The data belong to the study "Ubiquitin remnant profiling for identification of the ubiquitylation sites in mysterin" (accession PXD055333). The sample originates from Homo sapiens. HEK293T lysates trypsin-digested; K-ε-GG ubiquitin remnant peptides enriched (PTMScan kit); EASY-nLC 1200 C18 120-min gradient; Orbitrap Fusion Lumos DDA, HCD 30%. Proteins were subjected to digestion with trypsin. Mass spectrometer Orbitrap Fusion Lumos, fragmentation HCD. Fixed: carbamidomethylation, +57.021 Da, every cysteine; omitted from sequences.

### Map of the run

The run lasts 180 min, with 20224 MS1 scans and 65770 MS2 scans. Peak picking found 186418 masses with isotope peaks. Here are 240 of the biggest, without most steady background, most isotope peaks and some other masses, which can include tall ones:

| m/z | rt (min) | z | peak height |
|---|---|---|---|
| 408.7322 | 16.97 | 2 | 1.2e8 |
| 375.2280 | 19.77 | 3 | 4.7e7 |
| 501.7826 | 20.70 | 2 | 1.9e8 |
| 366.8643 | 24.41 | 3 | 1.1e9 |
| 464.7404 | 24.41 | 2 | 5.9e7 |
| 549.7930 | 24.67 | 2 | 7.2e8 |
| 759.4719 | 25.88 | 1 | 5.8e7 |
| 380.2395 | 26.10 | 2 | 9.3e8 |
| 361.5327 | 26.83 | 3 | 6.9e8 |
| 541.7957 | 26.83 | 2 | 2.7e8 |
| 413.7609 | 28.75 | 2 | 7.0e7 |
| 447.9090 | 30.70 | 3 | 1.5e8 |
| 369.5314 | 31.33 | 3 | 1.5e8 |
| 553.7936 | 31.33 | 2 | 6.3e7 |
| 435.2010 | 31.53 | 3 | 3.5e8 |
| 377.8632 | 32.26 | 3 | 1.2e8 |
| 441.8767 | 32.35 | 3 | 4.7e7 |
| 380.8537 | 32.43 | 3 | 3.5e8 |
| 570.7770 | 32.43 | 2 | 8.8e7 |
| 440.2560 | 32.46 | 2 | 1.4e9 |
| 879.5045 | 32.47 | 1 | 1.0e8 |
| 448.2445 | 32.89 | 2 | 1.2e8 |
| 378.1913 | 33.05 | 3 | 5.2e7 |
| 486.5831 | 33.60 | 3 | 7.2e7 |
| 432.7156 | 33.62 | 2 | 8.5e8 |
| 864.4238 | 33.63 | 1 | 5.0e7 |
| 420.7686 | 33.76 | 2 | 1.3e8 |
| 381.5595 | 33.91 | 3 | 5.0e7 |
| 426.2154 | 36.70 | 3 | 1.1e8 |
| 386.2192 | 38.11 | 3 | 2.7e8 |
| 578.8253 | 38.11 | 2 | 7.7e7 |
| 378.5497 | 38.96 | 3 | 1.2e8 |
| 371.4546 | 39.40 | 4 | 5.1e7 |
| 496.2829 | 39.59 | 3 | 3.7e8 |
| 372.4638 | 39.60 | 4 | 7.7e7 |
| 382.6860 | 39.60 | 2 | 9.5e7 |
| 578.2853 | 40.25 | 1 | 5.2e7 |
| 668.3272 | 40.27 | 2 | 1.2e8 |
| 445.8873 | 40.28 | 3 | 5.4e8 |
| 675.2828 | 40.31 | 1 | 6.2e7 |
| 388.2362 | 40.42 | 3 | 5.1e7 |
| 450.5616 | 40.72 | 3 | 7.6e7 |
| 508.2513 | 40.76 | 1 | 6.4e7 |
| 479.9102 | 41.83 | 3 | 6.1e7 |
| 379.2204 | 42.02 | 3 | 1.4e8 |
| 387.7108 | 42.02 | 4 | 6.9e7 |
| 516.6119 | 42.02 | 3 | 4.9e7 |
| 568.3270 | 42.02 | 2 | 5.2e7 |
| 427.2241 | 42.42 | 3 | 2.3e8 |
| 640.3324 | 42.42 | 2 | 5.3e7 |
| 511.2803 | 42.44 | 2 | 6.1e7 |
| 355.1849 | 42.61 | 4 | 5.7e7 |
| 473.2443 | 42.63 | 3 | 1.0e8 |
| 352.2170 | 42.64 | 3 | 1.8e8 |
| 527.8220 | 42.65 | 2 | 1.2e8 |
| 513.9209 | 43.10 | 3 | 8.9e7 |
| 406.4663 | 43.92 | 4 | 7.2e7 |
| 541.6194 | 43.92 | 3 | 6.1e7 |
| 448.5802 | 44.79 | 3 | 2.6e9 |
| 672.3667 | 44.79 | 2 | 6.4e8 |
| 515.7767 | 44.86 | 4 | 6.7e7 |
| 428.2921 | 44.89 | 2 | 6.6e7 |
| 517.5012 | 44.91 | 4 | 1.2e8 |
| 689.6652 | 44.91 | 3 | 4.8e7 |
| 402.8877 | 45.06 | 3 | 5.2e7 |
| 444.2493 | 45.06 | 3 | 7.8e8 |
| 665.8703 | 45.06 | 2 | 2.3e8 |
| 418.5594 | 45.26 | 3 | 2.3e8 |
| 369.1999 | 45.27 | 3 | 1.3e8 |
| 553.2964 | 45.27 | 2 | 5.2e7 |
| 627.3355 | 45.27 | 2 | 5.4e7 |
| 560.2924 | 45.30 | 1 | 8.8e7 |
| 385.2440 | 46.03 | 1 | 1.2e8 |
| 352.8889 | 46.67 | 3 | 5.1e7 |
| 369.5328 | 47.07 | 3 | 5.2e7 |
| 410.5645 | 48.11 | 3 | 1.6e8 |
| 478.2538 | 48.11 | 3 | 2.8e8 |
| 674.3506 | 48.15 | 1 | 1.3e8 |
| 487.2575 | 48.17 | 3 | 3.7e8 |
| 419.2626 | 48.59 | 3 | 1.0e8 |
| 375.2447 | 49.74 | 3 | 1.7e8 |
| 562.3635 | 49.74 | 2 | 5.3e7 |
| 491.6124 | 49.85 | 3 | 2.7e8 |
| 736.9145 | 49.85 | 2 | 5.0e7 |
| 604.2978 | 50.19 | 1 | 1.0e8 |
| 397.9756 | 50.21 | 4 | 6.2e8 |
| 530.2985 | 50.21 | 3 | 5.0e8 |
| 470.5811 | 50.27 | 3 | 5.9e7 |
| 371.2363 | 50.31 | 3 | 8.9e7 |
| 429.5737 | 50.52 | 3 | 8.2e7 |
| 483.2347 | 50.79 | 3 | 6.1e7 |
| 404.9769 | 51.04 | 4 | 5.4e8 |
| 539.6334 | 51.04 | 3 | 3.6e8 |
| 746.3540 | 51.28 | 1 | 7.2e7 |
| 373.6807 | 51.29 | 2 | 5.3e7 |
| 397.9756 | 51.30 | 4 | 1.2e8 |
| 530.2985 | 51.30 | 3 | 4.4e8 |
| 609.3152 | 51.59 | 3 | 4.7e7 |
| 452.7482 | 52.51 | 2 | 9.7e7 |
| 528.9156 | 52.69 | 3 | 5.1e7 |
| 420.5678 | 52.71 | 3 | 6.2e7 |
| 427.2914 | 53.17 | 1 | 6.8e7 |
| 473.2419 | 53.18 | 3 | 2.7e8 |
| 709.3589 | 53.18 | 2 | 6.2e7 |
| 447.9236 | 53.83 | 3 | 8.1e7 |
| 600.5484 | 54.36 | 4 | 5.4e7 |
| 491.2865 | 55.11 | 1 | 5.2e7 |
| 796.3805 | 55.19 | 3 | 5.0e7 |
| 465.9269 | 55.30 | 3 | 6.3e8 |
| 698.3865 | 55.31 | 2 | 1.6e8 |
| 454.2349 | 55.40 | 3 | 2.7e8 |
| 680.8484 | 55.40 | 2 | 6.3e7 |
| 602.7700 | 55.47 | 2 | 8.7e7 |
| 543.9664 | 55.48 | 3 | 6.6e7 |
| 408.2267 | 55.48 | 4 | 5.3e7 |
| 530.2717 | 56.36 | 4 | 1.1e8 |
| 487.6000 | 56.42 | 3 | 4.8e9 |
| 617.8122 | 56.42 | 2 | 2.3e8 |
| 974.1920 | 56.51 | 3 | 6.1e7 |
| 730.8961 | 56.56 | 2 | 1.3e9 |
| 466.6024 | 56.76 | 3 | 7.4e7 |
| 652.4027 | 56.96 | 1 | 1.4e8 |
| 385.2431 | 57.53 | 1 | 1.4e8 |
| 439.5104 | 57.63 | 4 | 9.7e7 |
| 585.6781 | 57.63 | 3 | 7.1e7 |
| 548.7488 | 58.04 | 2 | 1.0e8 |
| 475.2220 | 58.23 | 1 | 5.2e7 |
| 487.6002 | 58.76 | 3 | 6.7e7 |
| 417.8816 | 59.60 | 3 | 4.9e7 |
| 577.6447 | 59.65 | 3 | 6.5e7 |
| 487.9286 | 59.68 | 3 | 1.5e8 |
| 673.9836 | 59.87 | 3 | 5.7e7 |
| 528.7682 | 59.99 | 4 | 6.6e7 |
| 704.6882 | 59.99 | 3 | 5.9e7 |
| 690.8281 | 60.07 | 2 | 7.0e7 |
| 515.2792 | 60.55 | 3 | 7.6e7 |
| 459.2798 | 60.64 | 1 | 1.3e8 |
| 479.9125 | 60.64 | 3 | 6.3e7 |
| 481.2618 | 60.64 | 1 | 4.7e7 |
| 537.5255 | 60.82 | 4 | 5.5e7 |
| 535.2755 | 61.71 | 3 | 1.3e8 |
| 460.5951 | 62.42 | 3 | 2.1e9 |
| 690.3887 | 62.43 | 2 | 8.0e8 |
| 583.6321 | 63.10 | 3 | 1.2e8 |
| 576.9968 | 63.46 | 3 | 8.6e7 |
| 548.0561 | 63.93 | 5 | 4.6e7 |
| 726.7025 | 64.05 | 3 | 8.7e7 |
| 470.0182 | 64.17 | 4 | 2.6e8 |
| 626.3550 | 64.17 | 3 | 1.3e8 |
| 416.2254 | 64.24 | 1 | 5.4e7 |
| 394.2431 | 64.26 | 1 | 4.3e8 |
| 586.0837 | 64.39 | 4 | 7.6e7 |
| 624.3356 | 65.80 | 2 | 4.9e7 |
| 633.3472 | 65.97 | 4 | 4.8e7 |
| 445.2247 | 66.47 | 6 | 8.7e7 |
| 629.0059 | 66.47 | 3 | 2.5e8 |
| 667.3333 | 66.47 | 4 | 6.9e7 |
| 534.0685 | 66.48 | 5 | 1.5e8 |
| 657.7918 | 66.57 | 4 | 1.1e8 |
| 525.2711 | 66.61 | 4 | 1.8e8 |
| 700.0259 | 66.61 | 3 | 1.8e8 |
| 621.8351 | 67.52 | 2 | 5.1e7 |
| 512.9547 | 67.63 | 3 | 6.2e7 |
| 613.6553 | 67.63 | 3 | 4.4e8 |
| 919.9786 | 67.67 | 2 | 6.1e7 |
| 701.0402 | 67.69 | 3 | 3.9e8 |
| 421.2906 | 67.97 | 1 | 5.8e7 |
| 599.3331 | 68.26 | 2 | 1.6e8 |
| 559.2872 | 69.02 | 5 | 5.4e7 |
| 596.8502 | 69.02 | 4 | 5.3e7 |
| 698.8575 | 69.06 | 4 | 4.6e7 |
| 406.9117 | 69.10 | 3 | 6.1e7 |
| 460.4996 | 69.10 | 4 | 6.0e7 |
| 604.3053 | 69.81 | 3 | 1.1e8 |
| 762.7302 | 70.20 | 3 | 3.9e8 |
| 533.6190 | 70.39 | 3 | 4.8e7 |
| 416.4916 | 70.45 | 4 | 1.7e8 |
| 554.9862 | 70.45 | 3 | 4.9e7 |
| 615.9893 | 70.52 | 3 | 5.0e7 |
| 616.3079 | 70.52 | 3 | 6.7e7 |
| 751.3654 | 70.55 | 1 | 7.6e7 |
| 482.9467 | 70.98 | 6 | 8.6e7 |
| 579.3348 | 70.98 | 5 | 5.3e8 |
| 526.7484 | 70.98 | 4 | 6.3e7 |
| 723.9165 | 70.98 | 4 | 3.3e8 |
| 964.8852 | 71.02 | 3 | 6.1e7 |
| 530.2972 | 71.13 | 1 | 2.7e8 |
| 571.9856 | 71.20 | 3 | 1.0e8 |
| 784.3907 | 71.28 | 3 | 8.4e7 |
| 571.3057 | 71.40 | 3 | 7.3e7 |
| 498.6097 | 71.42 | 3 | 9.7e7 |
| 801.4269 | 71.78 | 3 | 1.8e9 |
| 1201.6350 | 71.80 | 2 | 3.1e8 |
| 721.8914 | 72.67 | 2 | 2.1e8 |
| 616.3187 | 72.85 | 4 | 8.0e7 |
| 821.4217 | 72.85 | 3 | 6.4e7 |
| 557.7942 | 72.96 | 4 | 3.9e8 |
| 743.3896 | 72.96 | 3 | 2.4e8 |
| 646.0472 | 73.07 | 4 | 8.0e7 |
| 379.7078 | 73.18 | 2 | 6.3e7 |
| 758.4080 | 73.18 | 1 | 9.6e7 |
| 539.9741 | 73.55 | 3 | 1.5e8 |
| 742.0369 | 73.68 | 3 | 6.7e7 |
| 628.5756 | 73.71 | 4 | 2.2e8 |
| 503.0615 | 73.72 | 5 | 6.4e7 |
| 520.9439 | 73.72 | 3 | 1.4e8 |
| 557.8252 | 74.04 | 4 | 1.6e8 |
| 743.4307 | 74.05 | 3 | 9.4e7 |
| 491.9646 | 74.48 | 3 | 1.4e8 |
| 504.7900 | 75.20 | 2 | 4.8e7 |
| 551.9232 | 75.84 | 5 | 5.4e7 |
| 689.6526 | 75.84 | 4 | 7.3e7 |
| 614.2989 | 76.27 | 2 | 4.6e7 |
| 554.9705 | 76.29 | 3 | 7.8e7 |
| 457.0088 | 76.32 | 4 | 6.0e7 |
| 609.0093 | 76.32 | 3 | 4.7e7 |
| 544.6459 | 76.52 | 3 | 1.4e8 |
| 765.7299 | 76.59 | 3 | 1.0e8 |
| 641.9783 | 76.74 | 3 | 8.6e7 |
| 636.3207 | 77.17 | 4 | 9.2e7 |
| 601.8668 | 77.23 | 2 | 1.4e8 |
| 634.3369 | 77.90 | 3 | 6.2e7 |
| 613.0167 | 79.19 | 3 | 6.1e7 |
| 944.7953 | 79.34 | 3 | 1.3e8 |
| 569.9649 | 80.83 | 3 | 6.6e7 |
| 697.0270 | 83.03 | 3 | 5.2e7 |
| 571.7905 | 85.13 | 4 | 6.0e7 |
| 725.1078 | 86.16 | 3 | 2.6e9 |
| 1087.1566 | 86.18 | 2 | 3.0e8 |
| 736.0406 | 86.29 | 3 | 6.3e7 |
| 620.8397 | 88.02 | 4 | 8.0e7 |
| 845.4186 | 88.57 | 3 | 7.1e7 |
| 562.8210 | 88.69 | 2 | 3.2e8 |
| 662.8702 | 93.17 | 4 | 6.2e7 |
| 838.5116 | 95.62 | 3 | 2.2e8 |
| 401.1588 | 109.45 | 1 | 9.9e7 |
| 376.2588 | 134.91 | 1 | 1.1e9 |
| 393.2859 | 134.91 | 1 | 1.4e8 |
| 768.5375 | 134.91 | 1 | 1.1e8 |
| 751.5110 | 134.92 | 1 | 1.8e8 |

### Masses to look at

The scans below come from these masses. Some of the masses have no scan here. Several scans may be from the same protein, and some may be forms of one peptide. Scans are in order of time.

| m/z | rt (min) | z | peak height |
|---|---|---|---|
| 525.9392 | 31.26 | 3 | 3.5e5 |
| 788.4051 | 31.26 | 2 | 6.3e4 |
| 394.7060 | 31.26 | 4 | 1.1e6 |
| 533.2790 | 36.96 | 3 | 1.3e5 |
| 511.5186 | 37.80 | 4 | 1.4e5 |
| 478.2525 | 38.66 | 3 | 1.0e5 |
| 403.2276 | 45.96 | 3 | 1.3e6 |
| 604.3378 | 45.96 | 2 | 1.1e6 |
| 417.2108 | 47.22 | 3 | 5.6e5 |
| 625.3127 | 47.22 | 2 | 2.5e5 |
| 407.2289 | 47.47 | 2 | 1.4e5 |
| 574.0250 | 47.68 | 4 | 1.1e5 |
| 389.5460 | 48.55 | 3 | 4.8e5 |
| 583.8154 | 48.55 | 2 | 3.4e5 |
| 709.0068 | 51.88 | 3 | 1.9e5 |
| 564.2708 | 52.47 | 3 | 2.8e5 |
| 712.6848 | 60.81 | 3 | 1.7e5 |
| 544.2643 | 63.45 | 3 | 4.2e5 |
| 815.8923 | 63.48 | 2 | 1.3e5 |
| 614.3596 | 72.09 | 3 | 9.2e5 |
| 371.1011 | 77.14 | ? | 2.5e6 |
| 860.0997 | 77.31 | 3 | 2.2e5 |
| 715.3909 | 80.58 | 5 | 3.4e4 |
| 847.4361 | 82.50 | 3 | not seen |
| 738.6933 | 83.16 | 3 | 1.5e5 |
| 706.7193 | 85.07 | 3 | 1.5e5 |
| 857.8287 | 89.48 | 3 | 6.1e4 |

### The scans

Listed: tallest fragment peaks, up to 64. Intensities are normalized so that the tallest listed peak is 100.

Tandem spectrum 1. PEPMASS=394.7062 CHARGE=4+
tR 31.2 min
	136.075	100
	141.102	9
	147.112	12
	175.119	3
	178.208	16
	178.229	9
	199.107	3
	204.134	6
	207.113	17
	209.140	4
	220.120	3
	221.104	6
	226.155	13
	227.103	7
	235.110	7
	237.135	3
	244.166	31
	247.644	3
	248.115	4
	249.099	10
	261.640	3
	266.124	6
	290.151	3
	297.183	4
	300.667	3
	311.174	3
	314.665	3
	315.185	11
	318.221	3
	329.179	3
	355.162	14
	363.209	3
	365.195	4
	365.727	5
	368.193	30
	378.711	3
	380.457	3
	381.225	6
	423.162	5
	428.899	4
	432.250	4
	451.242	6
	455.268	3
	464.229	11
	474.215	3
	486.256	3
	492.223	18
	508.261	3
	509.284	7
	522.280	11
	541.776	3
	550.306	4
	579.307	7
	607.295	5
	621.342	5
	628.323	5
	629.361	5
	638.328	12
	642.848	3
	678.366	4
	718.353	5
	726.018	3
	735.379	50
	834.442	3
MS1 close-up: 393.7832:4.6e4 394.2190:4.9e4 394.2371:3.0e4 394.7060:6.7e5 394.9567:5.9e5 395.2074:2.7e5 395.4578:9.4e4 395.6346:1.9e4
Best candidate: YAK[+114.0429]QHVPEQHPK (confidence 99%)
Protein: Protein unc-45 homolog A (UNC45A, Q9H3U1)
Fragment annotation: 136.075 [imm. Y], 147.112 [y1], 199.107 [PE-CO internal], 207.113 [a2], 209.140 [HV-CO internal], 226.155 [y2-H2O], 227.103 [PE internal], 235.110 [b2], 237.135 [HV internal], 244.166 [y2], 266.124 [QH internal], 355.162 [PEQ internal], 365.195 [QHV internal], 368.193 [y6(2+)], 381.225 [y3], 486.256 [y8(2+)], 492.223 [PEQH internal], 508.261 [K[+114.0429]QH internal], 509.284 [y4], 541.776 [y9-NH3(2+)], 638.328 [y5], 718.353 [y6-NH3], 735.379 [y6], 834.442 [y7]

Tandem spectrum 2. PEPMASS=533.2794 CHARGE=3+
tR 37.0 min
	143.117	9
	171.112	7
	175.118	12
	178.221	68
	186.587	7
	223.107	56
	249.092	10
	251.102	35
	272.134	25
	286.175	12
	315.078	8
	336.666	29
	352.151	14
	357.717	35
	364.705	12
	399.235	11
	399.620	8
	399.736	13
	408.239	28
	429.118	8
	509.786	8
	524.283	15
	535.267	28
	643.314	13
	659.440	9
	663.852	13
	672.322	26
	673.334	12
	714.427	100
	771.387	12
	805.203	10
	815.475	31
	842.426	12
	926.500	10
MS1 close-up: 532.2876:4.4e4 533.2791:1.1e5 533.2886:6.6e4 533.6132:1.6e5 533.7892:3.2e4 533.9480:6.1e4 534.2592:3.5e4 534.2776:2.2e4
Best candidate: M[+15.9949]DVRGPEAPGGRALR (confidence 40%)
Protein: Heat shock factor-binding protein 1-like protein 1 (HSBP1L1, C9JCN9), if the peptide is right
Fragment annotation: 175.118 [y1], 336.666 [b6(2+)], 399.235 [y8(2+)], 672.322 [b6], 926.500 [y9]

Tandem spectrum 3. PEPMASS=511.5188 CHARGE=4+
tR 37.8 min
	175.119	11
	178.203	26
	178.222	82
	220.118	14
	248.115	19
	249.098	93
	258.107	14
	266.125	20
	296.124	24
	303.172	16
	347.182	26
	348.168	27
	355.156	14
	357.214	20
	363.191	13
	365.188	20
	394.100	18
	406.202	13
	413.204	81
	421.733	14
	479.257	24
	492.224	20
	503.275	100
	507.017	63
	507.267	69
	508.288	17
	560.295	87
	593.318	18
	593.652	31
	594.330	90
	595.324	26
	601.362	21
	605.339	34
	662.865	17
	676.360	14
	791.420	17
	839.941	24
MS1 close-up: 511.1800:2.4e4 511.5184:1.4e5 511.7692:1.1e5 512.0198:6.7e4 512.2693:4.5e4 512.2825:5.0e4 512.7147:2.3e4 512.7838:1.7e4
Best candidate: QHVPEQHPKDK[+114.0429]PSFVR (confidence 55%) / QHVPEQHPK[+114.0429]DKPSFVR (confidence 45%)
Protein: Protein unc-45 homolog A (UNC45A, Q9H3U1)
Fragment annotation, taking the likeliest candidate: 175.119 [y1], 248.115 [b2-H2O], 249.098 [b2-NH3], 258.107 [EQ internal], 266.125 [b2], 303.172 [y5(2+)], 347.182 [b3-H2O], 348.168 [b3-NH3], 365.188 [b3], 492.224 [PEQH internal], 507.017 [precursor-H2O(4+)], 507.267 [precursor-NH3(4+)], 508.288 [y4], 560.295 [y13(3+)], 593.318 [y14(3+)], 593.652 [y14(3+)+i], 594.330 [y9(2+)], 605.339 [y5], 662.865 [y10(2+)], 791.420 [y12(2+)], 839.941 [y13(2+)]

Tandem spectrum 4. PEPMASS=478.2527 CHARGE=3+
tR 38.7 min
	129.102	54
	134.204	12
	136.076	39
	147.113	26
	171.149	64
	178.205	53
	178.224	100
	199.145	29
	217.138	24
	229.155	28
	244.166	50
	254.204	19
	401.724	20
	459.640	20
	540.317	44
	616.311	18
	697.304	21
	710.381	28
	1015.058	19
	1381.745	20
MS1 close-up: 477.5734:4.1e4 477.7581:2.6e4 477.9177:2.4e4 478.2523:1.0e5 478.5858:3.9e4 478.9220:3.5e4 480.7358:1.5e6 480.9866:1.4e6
Best candidate: VVYSSK[+114.0429]DPAQPK (confidence 90%)
Protein: Multidrug resistance-associated protein 1 (ABCC1, P33527)
Fragment annotation: 129.102 [y1-H2O], 136.076 [imm. Y], 147.113 [y1], 171.149 [a2], 199.145 [b2], 244.166 [y2], 540.317 [y5]

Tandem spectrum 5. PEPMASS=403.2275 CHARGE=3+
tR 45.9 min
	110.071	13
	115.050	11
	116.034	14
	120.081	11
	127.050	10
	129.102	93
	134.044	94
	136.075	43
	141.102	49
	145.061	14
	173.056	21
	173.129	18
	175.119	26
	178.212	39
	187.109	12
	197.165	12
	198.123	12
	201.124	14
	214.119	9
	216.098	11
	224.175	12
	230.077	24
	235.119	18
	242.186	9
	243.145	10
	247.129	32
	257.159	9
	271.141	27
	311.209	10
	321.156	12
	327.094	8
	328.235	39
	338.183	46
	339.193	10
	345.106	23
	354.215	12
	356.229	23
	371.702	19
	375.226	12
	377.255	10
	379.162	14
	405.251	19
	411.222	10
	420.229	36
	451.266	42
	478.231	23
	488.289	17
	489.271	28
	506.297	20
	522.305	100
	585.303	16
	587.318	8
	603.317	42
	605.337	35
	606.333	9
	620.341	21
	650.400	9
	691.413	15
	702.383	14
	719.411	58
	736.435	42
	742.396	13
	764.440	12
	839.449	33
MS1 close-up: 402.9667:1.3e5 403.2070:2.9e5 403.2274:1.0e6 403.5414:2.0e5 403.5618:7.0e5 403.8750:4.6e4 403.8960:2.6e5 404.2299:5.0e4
Best candidate: KIYTNVK[+114.0429]ID (confidence 99%)
Protein: Transmembrane 9 superfamily member 3 (TM9SF3, Q9HD45)
Fragment annotation: 116.034 [y1-H2O], 134.044 [y1], 136.075 [imm. Y], 224.175 [b2-H2O], 242.186 [b2], 247.129 [y2], 377.255 [a3], 379.162 [YTN internal], 405.251 [b3], 478.231 [YTNV internal], 488.289 [b4-H2O], 489.271 [y3], 506.297 [b4], 603.317 [b5-NH3], 620.341 [b5], 691.413 [a6], 702.383 [y5], 719.411 [b6]

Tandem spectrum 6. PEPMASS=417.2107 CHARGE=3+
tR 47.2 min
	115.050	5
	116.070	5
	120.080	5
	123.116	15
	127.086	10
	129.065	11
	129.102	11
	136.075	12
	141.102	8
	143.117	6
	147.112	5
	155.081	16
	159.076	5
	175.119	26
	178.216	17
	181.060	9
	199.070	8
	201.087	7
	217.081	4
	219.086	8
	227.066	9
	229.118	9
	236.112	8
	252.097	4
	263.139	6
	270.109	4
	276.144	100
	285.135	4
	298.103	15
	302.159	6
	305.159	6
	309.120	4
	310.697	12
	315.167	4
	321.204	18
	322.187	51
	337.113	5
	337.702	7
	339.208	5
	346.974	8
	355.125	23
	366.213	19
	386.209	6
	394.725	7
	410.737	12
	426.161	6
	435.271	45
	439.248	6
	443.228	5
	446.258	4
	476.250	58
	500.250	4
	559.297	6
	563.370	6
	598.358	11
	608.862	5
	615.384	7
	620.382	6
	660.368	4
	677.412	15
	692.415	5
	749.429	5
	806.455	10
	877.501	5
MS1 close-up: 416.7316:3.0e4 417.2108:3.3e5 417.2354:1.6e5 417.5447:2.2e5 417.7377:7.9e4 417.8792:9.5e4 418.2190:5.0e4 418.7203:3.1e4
Best candidate: EDAGAEK[+114.0429]IFR (confidence 99%)
Protein: Protein unc-45 homolog A (UNC45A, Q9H3U1)
Fragment annotation: 120.080 [imm. F], 175.119 [y1], 217.081 [a2], 227.066 [b2-H2O], 298.103 [b3-H2O], 305.159 [y2-NH3], 322.187 [y2], 339.208 [y4(2+)], 355.125 [b4-H2O], 394.725 [y5-H2O(2+)], 426.161 [b5-H2O], 435.271 [y3], 439.248 [y6(2+)], 443.228 [AEK[+114.0429] internal], 500.250 [GAEK[+114.0429] internal], 677.412 [y4], 806.455 [y5], 877.501 [y6]

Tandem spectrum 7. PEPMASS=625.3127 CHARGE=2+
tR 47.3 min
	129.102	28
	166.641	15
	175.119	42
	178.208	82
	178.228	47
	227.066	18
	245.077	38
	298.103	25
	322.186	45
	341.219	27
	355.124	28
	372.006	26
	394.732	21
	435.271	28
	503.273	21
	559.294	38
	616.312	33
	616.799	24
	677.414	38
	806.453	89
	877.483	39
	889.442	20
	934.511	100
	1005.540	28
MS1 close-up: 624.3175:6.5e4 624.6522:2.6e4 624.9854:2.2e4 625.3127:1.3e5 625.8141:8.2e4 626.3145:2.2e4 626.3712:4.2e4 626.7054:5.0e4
The same neutral mass as scan 6, in a different charge state and at about the same time. Recurring here: that scan's y1, y2, y3, y4, y5 and y6.
Best candidate: EDAGAEK[+114.0429]IFR (confidence 99%)
Protein: Protein unc-45 homolog A (UNC45A, Q9H3U1)
Fragment annotation: 175.119 [y1], 227.066 [b2-H2O], 245.077 [b2], 298.103 [b3-H2O], 322.186 [y2], 355.124 [b4-H2O], 435.271 [y3], 503.273 [y8(2+)], 616.312 [precursor-H2O(2+)], 616.799 [precursor-NH3(2+)], 677.414 [y4], 806.453 [y5], 877.483 [y6], 934.511 [y7], 1005.540 [y8]

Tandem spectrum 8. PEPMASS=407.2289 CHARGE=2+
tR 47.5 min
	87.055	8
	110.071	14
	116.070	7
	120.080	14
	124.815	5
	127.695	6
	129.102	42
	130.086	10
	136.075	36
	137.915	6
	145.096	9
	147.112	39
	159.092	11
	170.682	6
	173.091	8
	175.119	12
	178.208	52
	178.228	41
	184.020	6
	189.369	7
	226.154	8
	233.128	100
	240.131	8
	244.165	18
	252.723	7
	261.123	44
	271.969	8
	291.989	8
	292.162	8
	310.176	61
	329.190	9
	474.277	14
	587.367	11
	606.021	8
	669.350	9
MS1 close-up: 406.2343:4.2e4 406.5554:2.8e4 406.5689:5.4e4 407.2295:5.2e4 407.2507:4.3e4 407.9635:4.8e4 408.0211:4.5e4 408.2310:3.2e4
Best candidate: no confident match

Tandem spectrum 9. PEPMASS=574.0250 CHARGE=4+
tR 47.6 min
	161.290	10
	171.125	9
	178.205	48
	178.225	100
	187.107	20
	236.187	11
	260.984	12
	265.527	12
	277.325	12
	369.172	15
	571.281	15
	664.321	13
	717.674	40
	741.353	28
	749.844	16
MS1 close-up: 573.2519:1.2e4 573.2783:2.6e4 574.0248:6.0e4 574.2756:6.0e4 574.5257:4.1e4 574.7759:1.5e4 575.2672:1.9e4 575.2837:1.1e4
Best candidate: AACHLK[+114.0429]LEDYDKAETEASK (confidence 75%) / AACHLKLEDYDK[+114.0429]AETEASK (confidence 15%)
Protein: Protein unc-45 homolog A (UNC45A, Q9H3U1)
Fragment annotation, taking the likeliest candidate: 571.281 [y10(2+)], 664.321 [y6], 717.674 [y17(3+)], 741.353 [y18(3+)], 749.844 [y13(2+)]

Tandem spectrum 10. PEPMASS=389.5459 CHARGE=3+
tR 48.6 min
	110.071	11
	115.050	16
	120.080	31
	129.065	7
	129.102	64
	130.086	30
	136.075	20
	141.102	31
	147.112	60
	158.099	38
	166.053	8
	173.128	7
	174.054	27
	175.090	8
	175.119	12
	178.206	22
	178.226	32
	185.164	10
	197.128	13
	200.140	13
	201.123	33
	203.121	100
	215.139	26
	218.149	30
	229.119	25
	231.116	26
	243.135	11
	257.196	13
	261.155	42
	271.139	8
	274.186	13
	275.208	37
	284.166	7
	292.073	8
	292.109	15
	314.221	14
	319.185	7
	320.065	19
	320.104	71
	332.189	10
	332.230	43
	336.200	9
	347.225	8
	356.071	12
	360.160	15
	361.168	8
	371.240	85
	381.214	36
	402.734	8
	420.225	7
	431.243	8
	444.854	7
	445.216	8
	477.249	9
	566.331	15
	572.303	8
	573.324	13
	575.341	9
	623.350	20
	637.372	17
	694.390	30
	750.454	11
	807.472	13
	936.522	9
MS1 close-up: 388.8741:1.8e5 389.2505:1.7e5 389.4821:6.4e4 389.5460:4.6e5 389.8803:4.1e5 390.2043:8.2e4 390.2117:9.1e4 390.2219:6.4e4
Best candidate: MVELAK[+114.0429]YAK (confidence 99%)
Protein: Protein unc-45 homolog A (UNC45A, Q9H3U1)
Fragment annotation: 129.102 [y1-H2O], 130.086 [y1-NH3], 136.075 [imm. Y], 147.112 [y1], 200.140 [y2-H2O], 201.123 [y2-NH3], 203.121 [a2], 218.149 [y2], 231.116 [b2], 360.160 [b3], 381.214 [y3], 477.249 [AK[+114.0429]Y internal], 623.350 [y4], 694.390 [y5], 807.472 [y6], 936.522 [y7]

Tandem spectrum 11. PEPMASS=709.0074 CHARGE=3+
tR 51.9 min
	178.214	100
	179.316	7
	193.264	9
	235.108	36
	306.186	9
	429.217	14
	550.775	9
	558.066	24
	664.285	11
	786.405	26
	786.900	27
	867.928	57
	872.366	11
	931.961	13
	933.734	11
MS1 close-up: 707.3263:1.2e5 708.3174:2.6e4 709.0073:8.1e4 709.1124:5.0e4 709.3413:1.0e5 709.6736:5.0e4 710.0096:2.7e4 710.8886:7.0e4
Best candidate: unknown

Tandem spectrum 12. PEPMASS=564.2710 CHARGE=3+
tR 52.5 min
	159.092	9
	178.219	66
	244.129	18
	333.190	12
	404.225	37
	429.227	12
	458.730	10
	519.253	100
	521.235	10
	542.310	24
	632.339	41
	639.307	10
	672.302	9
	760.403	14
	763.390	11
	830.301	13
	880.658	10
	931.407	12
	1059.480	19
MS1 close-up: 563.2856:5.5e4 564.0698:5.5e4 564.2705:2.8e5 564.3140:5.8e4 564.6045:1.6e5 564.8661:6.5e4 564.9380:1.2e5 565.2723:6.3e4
Best candidate: K[+114.0429]WLCNDQIDAGTR (confidence 99%)
Protein: Protein unc-45 homolog A (UNC45A, Q9H3U1)
Fragment annotation: 159.092 [imm. W], 333.190 [y3], 404.225 [y4], 429.227 [b2], 519.253 [y5], 521.235 [b7-H2O(2+)], 542.310 [b3], 632.339 [y6], 760.403 [y7], 931.407 [b6], 1059.480 [b7]

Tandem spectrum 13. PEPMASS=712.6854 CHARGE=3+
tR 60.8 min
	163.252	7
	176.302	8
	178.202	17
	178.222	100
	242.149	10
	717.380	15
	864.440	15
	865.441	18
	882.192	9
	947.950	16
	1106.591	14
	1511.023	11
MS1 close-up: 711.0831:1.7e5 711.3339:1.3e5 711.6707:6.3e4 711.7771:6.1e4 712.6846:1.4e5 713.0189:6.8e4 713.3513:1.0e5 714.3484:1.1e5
Best candidate: LQCETAAQQK[+114.0429]FAEELQK (confidence 90%)
Protein: Coiled-coil domain-containing protein 138 (CCDC138, Q96M89)
Fragment annotation: 242.149 [b2], 717.380 [y6], 864.440 [y7], 947.950 [y15(2+)], 1106.591 [y8]

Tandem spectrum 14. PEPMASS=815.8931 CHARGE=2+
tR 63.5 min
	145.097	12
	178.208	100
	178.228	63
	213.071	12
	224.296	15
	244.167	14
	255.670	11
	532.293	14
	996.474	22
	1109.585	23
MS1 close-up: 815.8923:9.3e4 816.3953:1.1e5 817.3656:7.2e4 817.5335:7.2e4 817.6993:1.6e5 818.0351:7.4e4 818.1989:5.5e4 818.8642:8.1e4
Best candidate: TASDFITK[+114.0429]MDYPK (confidence 90%)
Protein: Gelsolin (GSN, P06396)
Fragment annotation: 145.097 [a2], 244.167 [y2], 996.474 [y7], 1109.585 [y8]

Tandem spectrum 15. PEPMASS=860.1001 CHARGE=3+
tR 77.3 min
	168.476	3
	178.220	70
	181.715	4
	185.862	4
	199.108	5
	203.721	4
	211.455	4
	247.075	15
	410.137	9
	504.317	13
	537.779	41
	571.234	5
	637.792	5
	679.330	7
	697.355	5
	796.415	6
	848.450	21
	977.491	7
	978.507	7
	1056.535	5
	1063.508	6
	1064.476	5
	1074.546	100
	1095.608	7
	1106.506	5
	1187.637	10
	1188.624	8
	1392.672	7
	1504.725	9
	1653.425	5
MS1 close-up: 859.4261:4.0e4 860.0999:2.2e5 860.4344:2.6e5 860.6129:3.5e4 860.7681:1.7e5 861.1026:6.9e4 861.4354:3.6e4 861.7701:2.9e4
Best candidate: MDYPK[+114.0429]QTQVSVLPEGGETPLFK (confidence 90%)
Protein: Gelsolin (GSN, P06396)
Fragment annotation: 199.108 [TP internal], 247.075 [b2], 410.137 [b3], 504.317 [y4], 537.779 [y10(2+)], 571.234 [PEGGET internal], 637.792 [b10-H2O(2+)], 848.450 [y8], 977.491 [y9], 1056.535 [y10-H2O], 1074.546 [y10], 1106.506 [b8], 1187.637 [y11], 1504.725 [b12]

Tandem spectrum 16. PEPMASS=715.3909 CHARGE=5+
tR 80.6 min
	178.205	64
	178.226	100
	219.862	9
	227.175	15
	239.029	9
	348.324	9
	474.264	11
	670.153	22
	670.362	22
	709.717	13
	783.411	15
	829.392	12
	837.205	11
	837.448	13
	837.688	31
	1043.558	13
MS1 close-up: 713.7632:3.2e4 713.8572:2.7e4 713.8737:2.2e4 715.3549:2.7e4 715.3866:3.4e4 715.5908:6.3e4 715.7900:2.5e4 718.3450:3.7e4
Best candidate: unknown

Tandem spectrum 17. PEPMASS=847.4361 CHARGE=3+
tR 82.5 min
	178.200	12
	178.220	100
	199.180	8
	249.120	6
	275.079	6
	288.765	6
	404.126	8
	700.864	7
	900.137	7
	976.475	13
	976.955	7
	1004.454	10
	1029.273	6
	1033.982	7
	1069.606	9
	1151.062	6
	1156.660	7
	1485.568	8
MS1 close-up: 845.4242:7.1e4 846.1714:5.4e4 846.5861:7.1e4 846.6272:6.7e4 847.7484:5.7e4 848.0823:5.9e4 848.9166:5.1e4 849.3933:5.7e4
Best candidate: CNEPAVWSQLAQAQLQK[+114.0429]DLVK (confidence 55%) / CNEPAVWSQLAQAQLQKDLVK[+114.0429] (confidence 5%)
Protein: Clathrin heavy chain 2 (CLTCL1, P53675), if the peptide is right
Fragment annotation, taking the likeliest candidate: 275.079 [b2], 404.126 [b3], 1156.660 [y9]

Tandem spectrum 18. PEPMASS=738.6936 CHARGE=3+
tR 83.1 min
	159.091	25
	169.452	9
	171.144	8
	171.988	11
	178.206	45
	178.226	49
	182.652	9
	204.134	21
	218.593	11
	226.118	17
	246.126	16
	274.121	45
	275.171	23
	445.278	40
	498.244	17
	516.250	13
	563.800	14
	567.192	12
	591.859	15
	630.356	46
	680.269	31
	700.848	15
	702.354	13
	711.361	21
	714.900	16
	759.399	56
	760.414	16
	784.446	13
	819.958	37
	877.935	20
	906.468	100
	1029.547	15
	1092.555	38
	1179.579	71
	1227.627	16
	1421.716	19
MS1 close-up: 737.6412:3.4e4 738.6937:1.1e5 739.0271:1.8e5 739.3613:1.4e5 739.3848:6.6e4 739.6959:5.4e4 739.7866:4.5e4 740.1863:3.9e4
Best candidate: LCENYIK[+114.0429]SWFEGQGLAGK (confidence 99%)
Protein: Protein unc-45 homolog A (UNC45A, Q9H3U1)
Fragment annotation: 159.091 [imm. W], 204.134 [y2], 246.126 [a2], 274.121 [b2], 275.171 [y3], 445.278 [y5], 630.356 [y7], 680.269 [b5], 702.354 [y12-H2O(2+)], 711.361 [y12(2+)], 759.399 [y8], 906.468 [y9], 1092.555 [y10], 1179.579 [y11], 1421.716 [y12]

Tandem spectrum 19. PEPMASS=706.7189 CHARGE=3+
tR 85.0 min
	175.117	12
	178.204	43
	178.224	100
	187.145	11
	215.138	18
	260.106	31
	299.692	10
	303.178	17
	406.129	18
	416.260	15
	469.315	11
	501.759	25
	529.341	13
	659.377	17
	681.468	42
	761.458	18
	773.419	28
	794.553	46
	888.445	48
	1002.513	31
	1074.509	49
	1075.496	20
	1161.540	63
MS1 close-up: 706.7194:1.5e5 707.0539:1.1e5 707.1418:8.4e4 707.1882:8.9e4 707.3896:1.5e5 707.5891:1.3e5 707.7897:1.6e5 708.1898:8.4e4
Best candidate: LK[+114.0429]LLVLYSGEDDELLQR (confidence 99%)
Protein: Protein unc-45 homolog A (UNC45A, Q9H3U1)
Fragment annotation: 175.117 [y1], 303.178 [y2], 416.260 [y3], 469.315 [b3], 529.341 [y4], 681.468 [b5], 773.419 [y6], 794.553 [b6], 888.445 [y7], 1074.509 [y9], 1161.540 [y10]

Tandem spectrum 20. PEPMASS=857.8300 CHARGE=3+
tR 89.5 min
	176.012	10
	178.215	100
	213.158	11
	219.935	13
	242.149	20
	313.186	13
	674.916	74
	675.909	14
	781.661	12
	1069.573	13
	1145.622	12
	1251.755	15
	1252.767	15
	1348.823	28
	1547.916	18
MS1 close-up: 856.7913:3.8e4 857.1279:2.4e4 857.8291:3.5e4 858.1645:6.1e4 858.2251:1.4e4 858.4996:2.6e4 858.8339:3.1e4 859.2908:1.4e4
Best candidate: LQALQEAGLTPTPPPSLK[+114.0429]ELLIK (confidence 50%) / LQALQEAGLTPTPPPSLKELLIK[+114.0429] (confidence 10%)
Protein: Sorting nexin-21 (SNX21, Q969T3), if the peptide is right
Fragment annotation, taking the likeliest candidate: 242.149 [b2], 313.186 [b3], 674.916 [y11(2+)], 1251.755 [y10], 1252.767 [y10+i], 1348.823 [y11]

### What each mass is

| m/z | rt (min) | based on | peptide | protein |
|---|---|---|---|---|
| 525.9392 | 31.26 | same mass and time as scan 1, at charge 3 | YAK[+114.0429]QHVPEQHPK | UNC45A |
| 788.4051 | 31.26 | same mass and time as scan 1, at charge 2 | YAK[+114.0429]QHVPEQHPK | UNC45A |
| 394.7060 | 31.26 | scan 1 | YAK[+114.0429]QHVPEQHPK | UNC45A |
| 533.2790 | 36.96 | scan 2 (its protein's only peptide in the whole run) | M[+15.9949]DVRGPEAPGGRALR (only a guess) | HSBP1L1, if the peptide is right (rests on one peptide) |
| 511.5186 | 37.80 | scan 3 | QHVPEQHPKDK[+114.0429]PSFVR (site uncertain) | UNC45A |
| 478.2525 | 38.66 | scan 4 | VVYSSK[+114.0429]DPAQPK | ABCC1 |
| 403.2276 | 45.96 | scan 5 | KIYTNVK[+114.0429]ID | TM9SF3 |
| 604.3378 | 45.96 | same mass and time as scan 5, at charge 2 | KIYTNVK[+114.0429]ID | TM9SF3 |
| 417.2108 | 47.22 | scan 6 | EDAGAEK[+114.0429]IFR | UNC45A |
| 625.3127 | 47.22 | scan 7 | EDAGAEK[+114.0429]IFR | UNC45A |
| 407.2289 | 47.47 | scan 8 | unknown | - |
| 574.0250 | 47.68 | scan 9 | AACHLK[+114.0429]LEDYDKAETEASK (site uncertain) | UNC45A |
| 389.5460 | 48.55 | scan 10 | MVELAK[+114.0429]YAK | UNC45A |
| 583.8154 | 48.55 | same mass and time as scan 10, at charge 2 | MVELAK[+114.0429]YAK | UNC45A |
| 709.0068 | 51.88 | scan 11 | unknown | - |
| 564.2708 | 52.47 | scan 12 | K[+114.0429]WLCNDQIDAGTR | UNC45A |
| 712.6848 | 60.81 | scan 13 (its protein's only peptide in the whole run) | LQCETAAQQK[+114.0429]FAEELQK | CCDC138 (rests on one peptide) |
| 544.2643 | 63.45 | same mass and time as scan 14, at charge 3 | TASDFITK[+114.0429]MDYPK | GSN |
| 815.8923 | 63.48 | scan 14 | TASDFITK[+114.0429]MDYPK | GSN |
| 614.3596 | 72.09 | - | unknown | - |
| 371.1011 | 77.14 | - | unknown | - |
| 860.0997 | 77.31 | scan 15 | MDYPK[+114.0429]QTQVSVLPEGGETPLFK | GSN |
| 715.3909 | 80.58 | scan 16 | unknown | - |
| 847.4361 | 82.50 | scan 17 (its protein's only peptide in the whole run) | CNEPAVWSQLAQAQLQK[+114.0429]DLVK (uncertain) | CLTCL1, if the peptide is right (rests on one peptide) |
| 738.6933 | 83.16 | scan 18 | LCENYIK[+114.0429]SWFEGQGLAGK | UNC45A |
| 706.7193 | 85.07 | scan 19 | LK[+114.0429]LLVLYSGEDDELLQR | UNC45A |
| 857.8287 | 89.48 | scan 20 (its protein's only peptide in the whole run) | LQALQEAGLTPTPPPSLK[+114.0429]ELLIK (uncertain) | SNX21, if the peptide is right (rests on one peptide) |

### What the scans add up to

- Scans 1, 3, 6, 7, 9, 10, 12, 18 and 19: 8 peptides of Protein unc-45 homolog A (UNC45A, Q9H3U1). These scans cover residues 65-83, 184-193, 394-411, 532-544, 609-633 and 820-836 of its 944 residues.
- Scans 14 and 15: 2 peptides of Gelsolin (GSN, P06396). These scans cover residues 361-390 of its 782 residues.